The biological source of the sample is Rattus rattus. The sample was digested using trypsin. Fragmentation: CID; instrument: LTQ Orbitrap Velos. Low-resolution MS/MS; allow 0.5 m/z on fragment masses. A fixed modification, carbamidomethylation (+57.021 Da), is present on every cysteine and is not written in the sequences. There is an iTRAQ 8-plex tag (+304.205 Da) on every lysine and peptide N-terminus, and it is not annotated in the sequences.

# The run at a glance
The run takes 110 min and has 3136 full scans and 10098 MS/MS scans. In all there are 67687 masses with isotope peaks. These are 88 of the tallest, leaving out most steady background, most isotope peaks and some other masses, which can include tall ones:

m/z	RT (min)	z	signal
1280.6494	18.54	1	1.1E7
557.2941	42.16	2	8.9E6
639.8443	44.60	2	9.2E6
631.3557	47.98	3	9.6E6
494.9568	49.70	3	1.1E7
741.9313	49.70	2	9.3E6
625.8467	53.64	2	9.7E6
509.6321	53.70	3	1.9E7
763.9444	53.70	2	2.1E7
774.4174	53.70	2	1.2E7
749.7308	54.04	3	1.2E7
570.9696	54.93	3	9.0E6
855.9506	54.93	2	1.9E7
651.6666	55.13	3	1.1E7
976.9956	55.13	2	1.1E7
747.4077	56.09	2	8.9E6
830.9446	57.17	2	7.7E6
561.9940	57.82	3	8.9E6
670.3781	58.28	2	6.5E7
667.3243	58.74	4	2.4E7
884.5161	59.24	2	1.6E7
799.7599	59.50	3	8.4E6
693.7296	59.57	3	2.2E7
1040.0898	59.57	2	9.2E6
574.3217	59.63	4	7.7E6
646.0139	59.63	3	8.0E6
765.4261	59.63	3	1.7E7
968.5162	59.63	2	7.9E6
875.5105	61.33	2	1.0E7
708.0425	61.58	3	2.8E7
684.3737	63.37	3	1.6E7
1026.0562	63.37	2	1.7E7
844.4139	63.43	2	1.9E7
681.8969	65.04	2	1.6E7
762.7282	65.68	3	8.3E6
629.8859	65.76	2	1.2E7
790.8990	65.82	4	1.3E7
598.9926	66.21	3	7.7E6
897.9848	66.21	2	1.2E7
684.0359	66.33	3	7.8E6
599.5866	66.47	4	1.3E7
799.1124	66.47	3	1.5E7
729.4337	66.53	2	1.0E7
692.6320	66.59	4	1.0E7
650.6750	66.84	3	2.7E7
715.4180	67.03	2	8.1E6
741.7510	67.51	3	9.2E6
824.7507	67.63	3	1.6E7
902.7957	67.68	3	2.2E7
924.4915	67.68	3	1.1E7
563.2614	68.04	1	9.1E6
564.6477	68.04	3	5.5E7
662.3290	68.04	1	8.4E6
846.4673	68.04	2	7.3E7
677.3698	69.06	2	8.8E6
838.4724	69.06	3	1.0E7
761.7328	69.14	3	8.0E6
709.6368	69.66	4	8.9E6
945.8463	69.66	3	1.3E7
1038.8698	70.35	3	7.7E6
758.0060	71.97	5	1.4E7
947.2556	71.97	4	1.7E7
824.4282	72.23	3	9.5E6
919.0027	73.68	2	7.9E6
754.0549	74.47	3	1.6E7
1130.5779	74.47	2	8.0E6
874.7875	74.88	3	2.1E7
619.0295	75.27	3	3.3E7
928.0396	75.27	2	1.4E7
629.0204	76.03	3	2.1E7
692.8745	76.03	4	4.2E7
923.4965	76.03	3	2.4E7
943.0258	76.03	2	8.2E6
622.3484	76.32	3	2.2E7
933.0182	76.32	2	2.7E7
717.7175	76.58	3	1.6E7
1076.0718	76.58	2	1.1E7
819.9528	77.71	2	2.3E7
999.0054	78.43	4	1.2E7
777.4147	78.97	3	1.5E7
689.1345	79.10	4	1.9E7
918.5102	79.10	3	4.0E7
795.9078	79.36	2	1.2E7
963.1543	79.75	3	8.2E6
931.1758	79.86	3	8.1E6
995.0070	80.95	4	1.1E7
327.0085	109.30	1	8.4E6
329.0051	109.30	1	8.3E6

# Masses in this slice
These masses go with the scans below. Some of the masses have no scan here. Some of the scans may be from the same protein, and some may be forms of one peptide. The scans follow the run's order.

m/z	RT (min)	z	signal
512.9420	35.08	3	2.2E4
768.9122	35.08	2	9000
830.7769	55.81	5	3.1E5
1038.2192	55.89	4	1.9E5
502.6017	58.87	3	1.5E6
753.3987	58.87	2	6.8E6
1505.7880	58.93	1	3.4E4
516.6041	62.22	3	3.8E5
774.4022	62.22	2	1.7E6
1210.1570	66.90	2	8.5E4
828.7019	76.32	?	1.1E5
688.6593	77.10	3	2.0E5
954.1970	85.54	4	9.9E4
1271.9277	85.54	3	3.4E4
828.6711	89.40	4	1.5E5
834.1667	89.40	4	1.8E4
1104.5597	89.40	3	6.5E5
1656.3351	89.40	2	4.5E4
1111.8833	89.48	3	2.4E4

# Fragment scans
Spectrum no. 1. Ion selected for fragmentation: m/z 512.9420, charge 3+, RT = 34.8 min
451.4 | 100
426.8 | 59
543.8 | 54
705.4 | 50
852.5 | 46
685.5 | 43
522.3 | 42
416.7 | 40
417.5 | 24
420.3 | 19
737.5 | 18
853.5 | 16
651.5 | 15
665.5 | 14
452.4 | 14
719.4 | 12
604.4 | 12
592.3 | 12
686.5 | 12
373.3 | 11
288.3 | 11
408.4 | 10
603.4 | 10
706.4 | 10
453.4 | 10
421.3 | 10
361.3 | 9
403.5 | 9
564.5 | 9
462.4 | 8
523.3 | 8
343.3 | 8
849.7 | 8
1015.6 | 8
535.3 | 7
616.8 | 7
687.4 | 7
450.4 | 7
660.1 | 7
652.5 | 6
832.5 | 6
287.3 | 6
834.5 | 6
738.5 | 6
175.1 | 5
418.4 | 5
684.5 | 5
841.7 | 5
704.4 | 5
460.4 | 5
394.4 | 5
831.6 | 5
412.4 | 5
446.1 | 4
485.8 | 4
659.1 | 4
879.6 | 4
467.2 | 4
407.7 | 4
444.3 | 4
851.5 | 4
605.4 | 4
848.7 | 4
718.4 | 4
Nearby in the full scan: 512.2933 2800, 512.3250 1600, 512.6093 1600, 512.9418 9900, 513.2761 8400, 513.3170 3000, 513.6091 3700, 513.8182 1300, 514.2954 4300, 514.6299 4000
Fragment ions: 451.4 y1 +K, 522.3 y2 +A, 685.5 y3 +Y, 343.3 y3(2+), 832.5 y4 +M(ox), 416.7 y4(2+), 420.3 b1 +D, 592.3 b3 +DG, 705.4 b4 +I, 852.5 b5 +M(ox), 426.8 b5(2+), 1015.6 b6 +Y, 543.8 b7(2+) +A, 452.4 y1 iso1, 523.3 y2 iso1, 686.5 y3 iso1, 706.4 b4 iso1, 853.5 b5 iso1
Possible peptides:
* DDGIM(ox)YAK (confidence 99%)

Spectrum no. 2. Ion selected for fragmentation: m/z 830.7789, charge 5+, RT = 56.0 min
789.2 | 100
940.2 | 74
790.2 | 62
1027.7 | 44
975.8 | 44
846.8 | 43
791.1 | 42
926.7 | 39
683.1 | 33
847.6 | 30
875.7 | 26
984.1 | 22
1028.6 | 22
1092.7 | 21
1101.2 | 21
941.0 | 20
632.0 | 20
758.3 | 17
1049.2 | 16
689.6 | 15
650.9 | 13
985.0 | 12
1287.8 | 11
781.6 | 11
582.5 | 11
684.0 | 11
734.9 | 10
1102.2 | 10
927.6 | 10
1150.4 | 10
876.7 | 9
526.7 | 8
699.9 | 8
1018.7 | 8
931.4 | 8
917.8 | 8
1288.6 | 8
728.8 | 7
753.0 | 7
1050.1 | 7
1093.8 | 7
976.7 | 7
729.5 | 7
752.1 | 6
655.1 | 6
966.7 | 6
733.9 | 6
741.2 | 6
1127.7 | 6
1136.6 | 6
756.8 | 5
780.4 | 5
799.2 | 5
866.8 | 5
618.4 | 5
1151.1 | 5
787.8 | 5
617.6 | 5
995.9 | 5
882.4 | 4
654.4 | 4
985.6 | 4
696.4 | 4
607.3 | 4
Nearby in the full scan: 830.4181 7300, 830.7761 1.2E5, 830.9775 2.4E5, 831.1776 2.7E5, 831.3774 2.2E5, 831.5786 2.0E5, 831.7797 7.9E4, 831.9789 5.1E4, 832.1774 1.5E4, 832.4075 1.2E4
Fragment ions: 654.4 y8(2+), 683.1 y9(2+) +G, 789.2 y11(2+) +PD, 926.7 y13(2+) +CD, 984.1 y14(2+) +D, 1027.7 y15(2+) +S, 1101.2 y16(2+) +M(ox), 1136.6 y17(2+) +A, 758.3 y17(3+), 582.5 b8(2+), 632.0 b9(2+) +V, 689.6 b10(2+) +D, 875.7 b14(2+), 940.2 b15(2+) +E, 975.8 b16(2+) +A, 1049.2 b17(2+) +M(ox), 1092.7 b18(2+) +S, 1287.8 b21(2+) +DCD, 846.8 b13(2+) or y12(2+), 1150.4 b19(2+) or y29-H2O(3+)
Possible peptides:
* IEHTYTGGVDSDLGEAM(ox)SDCDPDGPLM(ox)CHTTK (confidence 98%)

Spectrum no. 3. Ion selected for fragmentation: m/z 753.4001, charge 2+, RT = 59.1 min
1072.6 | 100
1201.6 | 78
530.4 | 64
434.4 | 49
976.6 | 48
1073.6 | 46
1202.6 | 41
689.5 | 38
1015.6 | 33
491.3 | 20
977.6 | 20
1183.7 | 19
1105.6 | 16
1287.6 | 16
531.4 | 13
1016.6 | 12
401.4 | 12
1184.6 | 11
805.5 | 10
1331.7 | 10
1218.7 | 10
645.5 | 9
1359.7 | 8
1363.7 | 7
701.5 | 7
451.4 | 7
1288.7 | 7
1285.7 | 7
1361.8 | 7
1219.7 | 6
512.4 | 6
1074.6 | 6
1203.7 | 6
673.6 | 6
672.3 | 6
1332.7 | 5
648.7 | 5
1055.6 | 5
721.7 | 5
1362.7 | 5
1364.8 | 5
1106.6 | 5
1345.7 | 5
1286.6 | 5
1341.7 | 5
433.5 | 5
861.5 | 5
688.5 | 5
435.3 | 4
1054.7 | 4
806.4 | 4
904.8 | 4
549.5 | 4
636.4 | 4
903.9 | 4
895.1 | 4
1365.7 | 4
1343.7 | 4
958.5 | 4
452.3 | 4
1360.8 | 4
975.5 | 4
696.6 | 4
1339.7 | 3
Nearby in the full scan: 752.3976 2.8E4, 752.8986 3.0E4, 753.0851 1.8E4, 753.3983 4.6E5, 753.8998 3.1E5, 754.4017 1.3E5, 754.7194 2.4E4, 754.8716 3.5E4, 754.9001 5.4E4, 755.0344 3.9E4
Fragment ions: 401.4 y3 +LIR, 530.4 y4 +E, 645.5 y5 +D, 805.5 y6 +C, 1015.6 y8 +PL, 1072.6 y9 +G, 434.4 b1 +E, 491.3 b2 +G, 701.5 b4 +PL, 861.5 b5 +C, 976.6 b6 +D, 1105.6 b7 +E, 1218.7 b8 +L, 1331.7 b9 +I, 512.4 y4-H2O, 1054.7 y9-H2O, 1055.6 y9-NH3, 958.5 b6-H2O, 435.3 b1 iso1, 531.4 y4 iso1, 806.4 y6 iso1, 977.6 b6 iso1, 1016.6 y8 iso1, 1073.6 y9 iso1, 1106.6 b7 iso1, 1219.7 b8 iso1, 1332.7 b9 iso1
Possible peptides:
* EGPLCDELIR (confidence 99%)

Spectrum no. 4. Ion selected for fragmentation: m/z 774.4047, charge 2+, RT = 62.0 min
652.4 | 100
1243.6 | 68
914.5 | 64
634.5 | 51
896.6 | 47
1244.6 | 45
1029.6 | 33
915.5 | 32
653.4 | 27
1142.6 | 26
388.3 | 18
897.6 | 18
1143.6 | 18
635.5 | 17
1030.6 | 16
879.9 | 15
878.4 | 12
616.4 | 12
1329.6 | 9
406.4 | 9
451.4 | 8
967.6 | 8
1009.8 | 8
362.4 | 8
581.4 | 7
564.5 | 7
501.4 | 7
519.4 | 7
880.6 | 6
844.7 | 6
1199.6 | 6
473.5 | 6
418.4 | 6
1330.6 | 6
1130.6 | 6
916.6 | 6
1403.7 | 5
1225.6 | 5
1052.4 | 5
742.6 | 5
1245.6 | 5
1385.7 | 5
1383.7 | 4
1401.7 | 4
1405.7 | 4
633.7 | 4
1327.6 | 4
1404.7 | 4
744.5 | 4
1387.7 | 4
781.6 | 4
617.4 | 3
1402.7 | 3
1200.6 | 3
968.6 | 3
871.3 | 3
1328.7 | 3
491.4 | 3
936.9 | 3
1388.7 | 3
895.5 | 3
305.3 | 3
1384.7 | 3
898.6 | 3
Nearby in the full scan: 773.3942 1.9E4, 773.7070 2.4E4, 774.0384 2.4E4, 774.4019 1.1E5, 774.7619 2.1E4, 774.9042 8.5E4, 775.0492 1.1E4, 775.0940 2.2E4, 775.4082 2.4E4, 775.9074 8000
Fragment ions: 418.4 y4, 581.4 y5 +Y, 652.4 y6 +A, 914.5 y8 +FD, 1029.6 y9 +D, 1142.6 y10 +I, 406.4 b1 +T, 519.4 b2 +I, 634.5 b3 +D, 781.6 b4 +F, 896.6 b5 +D, 967.6 b6 +A, 1130.6 b7 +Y, 501.4 b2-H2O, 616.4 b3-H2O, 878.4 b5-H2O, 1199.6 b8-H2O, 491.4 a2, 653.4 y6 iso1, 915.5 y8 iso1, 968.6 b6 iso1, 1030.6 y9 iso1, 1143.6 y10 iso1, 1200.6 b8-H2O iso1
Possible peptides:
* TIDFDAYSVGR (confidence 99%)

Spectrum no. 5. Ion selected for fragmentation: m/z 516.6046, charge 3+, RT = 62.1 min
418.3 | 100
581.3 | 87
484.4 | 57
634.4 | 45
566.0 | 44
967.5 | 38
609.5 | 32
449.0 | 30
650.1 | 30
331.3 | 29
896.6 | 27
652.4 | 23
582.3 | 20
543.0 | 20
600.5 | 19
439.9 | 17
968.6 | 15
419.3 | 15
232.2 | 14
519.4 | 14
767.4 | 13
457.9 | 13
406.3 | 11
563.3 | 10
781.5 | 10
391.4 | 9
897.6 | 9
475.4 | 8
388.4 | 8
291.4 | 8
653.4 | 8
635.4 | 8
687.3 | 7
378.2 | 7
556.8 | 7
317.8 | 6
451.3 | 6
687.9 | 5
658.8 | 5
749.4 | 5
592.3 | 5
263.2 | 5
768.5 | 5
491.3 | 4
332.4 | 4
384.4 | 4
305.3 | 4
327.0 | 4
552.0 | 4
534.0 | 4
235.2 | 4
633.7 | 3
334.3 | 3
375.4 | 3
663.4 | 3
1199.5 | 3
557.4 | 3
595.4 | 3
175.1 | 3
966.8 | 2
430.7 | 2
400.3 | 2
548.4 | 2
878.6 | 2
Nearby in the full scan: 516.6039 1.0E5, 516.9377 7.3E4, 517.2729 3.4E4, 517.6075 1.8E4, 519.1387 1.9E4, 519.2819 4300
Same neutral mass as scan 4, in a different charge state and at about the same time. Recurring here: that scan's b2, b3, b4, b5, b6, y4, y5 and y6.
Fragment ions: 175.1 y1 +R, 232.2 y2 +G, 331.3 y3 +V, 418.3 y4 +S, 581.3 y5 +Y, 291.4 y5(2+), 652.4 y6 +A, 327.0 y6(2+), 767.4 y7 +D, 384.4 y7(2+), 457.9 y8(2+) +F, 406.3 b1 +T, 519.4 b2 +I, 634.4 b3 +D, 781.5 b4 +F, 391.4 b4(2+), 896.6 b5 +D, 967.5 b6 +A, 484.4 b6(2+), 566.0 b7(2+) +Y, 609.5 b8(2+) +S, 400.3 y4-H2O, 749.4 y7-H2O, 375.4 y7-H2O(2+), 878.6 b5-H2O, 439.9 b5-H2O(2+), 475.4 b6-H2O(2+), 556.8 b7-H2O(2+), 600.5 b8-H2O(2+), 650.1 b9-H2O(2+), 378.2 a1, 449.0 b5(2+) or y8-H2O(2+), 419.3 y4 iso1, 582.3 y5 iso1, 653.4 y6 iso1, 768.5 y7 iso1, 897.6 b5 iso1, 968.6 b6 iso1
Possible peptides:
* TIDFDAYSVGR (confidence 99%)

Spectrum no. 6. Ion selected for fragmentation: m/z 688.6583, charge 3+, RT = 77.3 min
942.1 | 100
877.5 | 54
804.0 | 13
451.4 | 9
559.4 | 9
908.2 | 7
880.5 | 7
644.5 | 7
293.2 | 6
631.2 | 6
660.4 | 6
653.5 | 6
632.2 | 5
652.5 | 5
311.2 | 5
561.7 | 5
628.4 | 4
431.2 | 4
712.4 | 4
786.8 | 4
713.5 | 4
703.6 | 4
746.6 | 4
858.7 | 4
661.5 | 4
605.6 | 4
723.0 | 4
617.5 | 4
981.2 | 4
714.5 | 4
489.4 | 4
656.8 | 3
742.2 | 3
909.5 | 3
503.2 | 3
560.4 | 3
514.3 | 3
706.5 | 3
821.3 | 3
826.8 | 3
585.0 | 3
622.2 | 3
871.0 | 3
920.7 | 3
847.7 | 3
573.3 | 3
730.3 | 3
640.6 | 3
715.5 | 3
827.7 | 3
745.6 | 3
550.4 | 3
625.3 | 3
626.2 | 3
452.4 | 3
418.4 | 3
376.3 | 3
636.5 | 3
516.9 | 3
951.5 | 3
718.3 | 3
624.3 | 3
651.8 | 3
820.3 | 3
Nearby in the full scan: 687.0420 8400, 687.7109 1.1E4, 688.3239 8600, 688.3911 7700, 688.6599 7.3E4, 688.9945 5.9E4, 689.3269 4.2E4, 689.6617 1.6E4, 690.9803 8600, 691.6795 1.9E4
Fragment ions: -
Possible peptides: no reliable match

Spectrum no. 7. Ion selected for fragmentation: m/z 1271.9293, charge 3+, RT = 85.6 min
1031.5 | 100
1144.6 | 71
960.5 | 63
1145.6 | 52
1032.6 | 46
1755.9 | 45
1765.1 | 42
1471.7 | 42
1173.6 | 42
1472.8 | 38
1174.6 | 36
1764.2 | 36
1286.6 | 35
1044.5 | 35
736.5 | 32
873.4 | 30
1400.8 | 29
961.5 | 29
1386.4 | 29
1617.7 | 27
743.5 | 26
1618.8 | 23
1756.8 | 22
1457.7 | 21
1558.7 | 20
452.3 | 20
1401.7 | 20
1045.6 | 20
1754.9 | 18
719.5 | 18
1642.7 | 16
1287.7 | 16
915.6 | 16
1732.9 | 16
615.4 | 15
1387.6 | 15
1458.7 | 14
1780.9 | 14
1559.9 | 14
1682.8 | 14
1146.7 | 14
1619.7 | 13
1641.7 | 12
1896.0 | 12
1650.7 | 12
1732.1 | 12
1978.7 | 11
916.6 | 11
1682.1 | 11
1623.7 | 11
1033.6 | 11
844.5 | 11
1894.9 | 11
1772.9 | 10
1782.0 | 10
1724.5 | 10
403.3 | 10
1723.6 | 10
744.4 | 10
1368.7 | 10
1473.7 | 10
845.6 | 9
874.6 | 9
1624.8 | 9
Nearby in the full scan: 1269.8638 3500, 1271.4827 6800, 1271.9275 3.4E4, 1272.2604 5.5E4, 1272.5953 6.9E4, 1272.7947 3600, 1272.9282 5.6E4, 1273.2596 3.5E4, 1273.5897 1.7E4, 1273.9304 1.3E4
Fragment ions: 403.3 y3 +DLR, 736.5 y5 +W(diox)D, 873.4 y6 +H, 960.5 y7 +S, 1031.5 y8 +A, 1144.6 y9 +I, 1457.7 y12 +AEI, 1617.7 y13 +C, 1780.9 y14 +Y, 1894.9 y15 +N, 1682.1 y28(2+), 452.3 b1 +F, 615.4 b2 +Y, 743.5 b3 +Q, 844.5 b4 +T, 915.6 b5 +A, 1044.5 b6 +E, 1173.6 b7 +E, 1286.6 b8 +L, 1400.8 b9 +N, 1471.7 b10 +A, 1558.7 b11 +S, 1772.9 b13 +TL, 1764.2 b27(2+), 1368.7 y11-H2O, 1755.9 b13-NH3, 1754.9 b13-H2O or b27-H2O(2+), 744.4 b3 iso1, 874.6 y6 iso1, 916.6 b5 iso1, 961.5 y7 iso1, 1032.6 y8 iso1, 1045.6 b6 iso1, 1145.6 y9 iso1, 1174.6 b7 iso1, 1287.7 b8 iso1, 1401.7 b9 iso1, 1458.7 y12 iso1, 1472.8 b10 iso1, 1618.8 y13 iso1, 1756.8 b13-NH3 iso1, 1782.0 y14 iso1, 1896.0 y15 iso1
Possible peptides:
* FYQTAEELNASTLM(ox)NYCAEIIASHW(diox)DDLR (confidence 85%)

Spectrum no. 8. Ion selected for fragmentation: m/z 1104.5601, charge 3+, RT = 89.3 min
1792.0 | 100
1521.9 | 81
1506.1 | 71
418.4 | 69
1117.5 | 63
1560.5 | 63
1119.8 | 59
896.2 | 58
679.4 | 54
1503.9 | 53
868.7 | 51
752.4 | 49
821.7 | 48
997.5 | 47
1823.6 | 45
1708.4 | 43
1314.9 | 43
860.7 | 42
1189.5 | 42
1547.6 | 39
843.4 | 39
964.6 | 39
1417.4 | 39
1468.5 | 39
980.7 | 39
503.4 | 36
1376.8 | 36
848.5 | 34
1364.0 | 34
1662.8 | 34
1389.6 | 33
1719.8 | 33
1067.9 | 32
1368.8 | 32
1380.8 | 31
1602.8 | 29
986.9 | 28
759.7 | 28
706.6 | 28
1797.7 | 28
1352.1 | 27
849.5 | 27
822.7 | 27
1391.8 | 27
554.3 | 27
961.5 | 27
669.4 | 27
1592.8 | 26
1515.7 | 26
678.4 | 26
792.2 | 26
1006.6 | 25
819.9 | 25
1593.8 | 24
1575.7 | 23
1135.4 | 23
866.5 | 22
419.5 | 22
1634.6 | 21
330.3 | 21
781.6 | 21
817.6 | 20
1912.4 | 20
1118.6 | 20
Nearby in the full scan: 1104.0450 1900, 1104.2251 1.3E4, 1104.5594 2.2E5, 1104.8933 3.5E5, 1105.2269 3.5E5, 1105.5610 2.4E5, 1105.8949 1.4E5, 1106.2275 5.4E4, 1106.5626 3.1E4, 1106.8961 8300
Fragment ions: 821.7 y7, 1521.9 y14, 1592.8 y15 +A, 418.4 b1 +L, 678.4 b3 +ME, 1364.0 b8, 1719.8 b11 +EVQ, 961.5 y9-H2O, 1468.5 b23-H2O(2+), 1560.5 b25-H2O(2+), 1117.5 b6 or b16(2+), 419.5 b1 iso1, 822.7 y7 iso1, 1593.8 y15 iso1
Possible peptides:
* LMEP(ox)YYFVEVQAPADCVSAVYTVLAR (confidence 25%)
* LM(ox)EPYYFVEVQAPADCVSAVYTVLAR (confidence 10%)
These differ only in where the modification sits.

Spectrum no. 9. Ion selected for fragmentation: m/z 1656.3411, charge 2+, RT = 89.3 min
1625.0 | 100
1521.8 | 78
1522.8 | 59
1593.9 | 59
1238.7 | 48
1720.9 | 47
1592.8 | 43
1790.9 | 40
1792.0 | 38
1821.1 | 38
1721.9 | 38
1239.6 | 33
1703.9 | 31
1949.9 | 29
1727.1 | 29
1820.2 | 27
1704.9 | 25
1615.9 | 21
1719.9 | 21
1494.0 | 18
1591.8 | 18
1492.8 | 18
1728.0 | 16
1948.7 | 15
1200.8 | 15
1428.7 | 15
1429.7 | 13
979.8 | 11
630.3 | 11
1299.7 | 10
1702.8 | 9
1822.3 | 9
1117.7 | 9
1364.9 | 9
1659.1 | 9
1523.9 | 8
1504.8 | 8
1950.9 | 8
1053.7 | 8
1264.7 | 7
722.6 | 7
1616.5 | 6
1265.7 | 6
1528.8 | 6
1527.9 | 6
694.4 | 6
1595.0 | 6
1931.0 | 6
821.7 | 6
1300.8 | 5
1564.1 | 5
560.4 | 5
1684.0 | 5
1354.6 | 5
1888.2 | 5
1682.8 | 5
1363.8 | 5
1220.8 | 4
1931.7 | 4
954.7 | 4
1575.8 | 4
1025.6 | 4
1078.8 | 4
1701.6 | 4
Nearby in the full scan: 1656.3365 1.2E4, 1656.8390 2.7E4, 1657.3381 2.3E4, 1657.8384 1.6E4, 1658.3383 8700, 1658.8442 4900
Fragment ions: 722.6 y6, 979.8 y9 +SAV, 1078.8 y10 +V, 1238.7 y11 +C, 1521.8 y14 +PAD, 1592.8 y15 +A, 1720.9 y16 +Q, 1820.2 y17 +V, 694.4 b3 +LM(ox)E, 1117.7 b6 +PYY, 1264.7 b7 +F, 1363.8 b8 +V, 1492.8 b9 +E, 1591.8 b10 +V, 1719.9 b11 +Q, 1790.9 b12 +A, 1504.8 y14-NH3, 1575.8 y15-NH3, 1703.9 y16-NH3, 1702.8 b11-NH3 or y16-H2O, 1239.6 y11 iso1, 1265.7 b7 iso1, 1494.0 b9 iso1, 1522.8 y14 iso1, 1704.9 y16-NH3 iso1, 1721.9 y16 iso1, 1792.0 b12 iso1
Possible peptides:
* LM(ox)EPYYFVEVQAPADCVSAVYTVLAR (confidence 90%)

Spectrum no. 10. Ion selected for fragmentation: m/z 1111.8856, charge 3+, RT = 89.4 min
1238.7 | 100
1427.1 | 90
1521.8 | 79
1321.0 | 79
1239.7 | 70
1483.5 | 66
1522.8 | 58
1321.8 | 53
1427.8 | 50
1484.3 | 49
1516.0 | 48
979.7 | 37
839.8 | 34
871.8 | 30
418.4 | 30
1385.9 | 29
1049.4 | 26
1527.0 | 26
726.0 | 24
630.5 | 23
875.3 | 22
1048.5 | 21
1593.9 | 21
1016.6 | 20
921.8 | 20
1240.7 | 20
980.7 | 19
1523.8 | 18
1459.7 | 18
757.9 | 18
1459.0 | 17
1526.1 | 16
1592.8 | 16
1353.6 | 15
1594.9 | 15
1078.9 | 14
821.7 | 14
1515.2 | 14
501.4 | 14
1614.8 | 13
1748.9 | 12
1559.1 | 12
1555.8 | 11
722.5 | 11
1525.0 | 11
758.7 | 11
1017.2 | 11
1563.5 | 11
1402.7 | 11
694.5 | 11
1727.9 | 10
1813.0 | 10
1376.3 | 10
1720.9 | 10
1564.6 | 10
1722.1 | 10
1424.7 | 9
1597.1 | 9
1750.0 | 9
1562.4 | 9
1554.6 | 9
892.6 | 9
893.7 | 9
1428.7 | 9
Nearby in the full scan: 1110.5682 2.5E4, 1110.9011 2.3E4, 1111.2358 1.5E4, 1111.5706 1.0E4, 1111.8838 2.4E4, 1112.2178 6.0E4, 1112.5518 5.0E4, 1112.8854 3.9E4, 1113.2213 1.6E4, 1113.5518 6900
Compared with scan 9, the neutral mass is about 21.97 Da heavier. Recurring here: scan 9's b3, y6, y9, y10, y11, y14, y15 and y16. Shifted by that mass: that scan's b12 to 1813.0.
Fragment ions: 722.5 y6, 821.7 y7 +V, 892.6 y8 +A, 979.7 y9 +S, 1078.9 y10 +V, 1238.7 y11 +C, 1353.6 y12 +D, 1424.7 y13 +A, 1521.8 y14 +P, 1592.8 y15 +A, 1720.9 y16 +Q, 1321.0 y23(2+), 1459.0 y25(2+) +M(ox)E, 418.4 b1 +L, 694.5 b3 +M(ox)E, 1813.0 b12, 1048.5 b15(2+) +PAD, 1376.3 y24-H2O(2+), 980.7 y9 iso1, 1239.7 y11 iso1, 1522.8 y14 iso1, 1722.1 y16 iso1
Possible peptides:
* LM(ox)EPYYFVEVQAPADCVSAVYTVLAR, carrying a sodium ion in place of a proton (+21.982 Da) at an undetermined site (confidence 85%)
* LMEP(ox)YYFVEVQAPADCVSAVYTVLAR, carrying a sodium ion in place of a proton (+21.982 Da) at an undetermined site (confidence 5%)
These differ only in where the modification sits.

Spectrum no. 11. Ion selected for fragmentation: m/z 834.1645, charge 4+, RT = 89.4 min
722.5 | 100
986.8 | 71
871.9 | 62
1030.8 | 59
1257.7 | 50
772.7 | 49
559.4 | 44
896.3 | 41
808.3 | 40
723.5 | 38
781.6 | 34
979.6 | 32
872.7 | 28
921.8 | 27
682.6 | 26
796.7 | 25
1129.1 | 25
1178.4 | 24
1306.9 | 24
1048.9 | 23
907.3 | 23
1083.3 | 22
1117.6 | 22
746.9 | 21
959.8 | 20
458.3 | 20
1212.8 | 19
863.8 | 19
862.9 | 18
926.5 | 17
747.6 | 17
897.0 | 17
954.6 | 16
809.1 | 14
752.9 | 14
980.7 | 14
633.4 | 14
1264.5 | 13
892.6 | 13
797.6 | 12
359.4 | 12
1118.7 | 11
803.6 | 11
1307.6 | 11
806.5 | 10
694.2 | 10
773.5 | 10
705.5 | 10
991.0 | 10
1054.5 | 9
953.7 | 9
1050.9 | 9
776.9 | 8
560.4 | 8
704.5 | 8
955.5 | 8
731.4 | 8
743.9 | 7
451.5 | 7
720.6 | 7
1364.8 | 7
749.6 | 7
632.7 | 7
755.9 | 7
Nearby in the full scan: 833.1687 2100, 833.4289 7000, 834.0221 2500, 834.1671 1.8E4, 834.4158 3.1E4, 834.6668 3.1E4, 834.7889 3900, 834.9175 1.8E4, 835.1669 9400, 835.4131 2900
Same neutral mass as scan 10, at another charge and at about the same time. A modification may sit on another residue here, which would move the fragments between the two sites. Shared peaks include scan 10's b3, b15(2+), y6, y8 and y9.
Fragment ions: 359.4 y3 +LAR, 458.3 y4 +V, 559.4 y5 +T, 722.5 y6 +Y, 892.6 y8 +AV, 979.6 y9 +S, 772.7 y14(2+), 808.3 y15(2+) +A, 871.9 y16(2+) +Q, 921.8 y17(2+) +V, 694.2 b3 +LM(ox)E, 954.6 b5 +PY, 1117.6 b6 +Y, 1264.5 b7 +F, 896.3 b12(2+), 1048.9 b15(2+) +PAD(na), 1178.4 b17(2+) +CV, 1306.9 b20(2+) +SAV, 704.5 y6-H2O, 705.5 y6-NH3, 803.6 y7-H2O, 1212.8 b18-H2O(2+), 560.4 y5 iso1, 723.5 y6 iso1, 955.5 b5 iso1, 980.7 y9 iso1, 1118.7 b6 iso1
Possible peptides:
* LM(ox)EPYYFVEVQAPADCVSAVYTVLAR, carrying a sodium ion in place of a proton (+21.982 Da) at an undetermined site (confidence 85%)
* LMEP(ox)YYFVEVQAPADCVSAVYTVLAR, carrying a sodium ion in place of a proton (+21.982 Da) at an undetermined site (confidence 5%)
These differ only in where the modification sits.

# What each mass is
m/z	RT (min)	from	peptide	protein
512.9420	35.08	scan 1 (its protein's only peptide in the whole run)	DDGIM(ox)YAK	Nceh1 (rests on one peptide)
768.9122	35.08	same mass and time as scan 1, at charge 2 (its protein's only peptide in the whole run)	DDGIM(ox)YAK	Nceh1 (rests on one peptide)
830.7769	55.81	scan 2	IEHTYTGGVDSDLGEAM(ox)SDCDPDGPLM(ox)CHTTK	Eftud2
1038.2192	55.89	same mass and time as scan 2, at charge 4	IEHTYTGGVDSDLGEAM(ox)SDCDPDGPLM(ox)CHTTK	Eftud2
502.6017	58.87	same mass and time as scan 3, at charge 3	EGPLCDELIR	Eftud2
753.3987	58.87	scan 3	EGPLCDELIR	Eftud2
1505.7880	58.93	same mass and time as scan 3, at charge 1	EGPLCDELIR	Eftud2
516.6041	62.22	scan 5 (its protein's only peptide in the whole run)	TIDFDAYSVGR	Crmp1 (rests on one peptide)
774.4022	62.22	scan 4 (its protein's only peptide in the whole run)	TIDFDAYSVGR	Crmp1 (rests on one peptide)
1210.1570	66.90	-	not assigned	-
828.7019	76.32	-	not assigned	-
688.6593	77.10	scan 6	not assigned	-
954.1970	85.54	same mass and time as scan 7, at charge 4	FYQTAEELNASTLM(ox)NYCAEIIASHW(diox)DDLR	Ankfy1
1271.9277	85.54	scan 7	FYQTAEELNASTLM(ox)NYCAEIIASHW(diox)DDLR	Ankfy1
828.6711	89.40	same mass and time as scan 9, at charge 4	LM(ox)EPYYFVEVQAPADCVSAVYTVLAR	Eftud2
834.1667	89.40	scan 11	LM(ox)EPYYFVEVQAPADCVSAVYTVLAR plus a sodium ion in place of a proton (+21.982 Da), site not determined (site uncertain)	Eftud2
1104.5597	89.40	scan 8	LMEP(ox)YYFVEVQAPADCVSAVYTVLAR (only a guess)	Eftud2, if the peptide is right
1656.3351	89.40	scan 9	LM(ox)EPYYFVEVQAPADCVSAVYTVLAR	Eftud2
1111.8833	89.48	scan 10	LM(ox)EPYYFVEVQAPADCVSAVYTVLAR, carrying a sodium ion in place of a proton (+21.982 Da) at an undetermined site (site uncertain)	Eftud2

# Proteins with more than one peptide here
- Scans 2, 3, 9, 10 and 11: 3 peptides of 116 kDa U5 small nuclear ribonucleoprotein component (Eftud2, F1LM66, Rattus norvegicus). These scans cover residues 446-477, 773-782 and 824-849 of its 969 residues. Scan 8 may belong here too.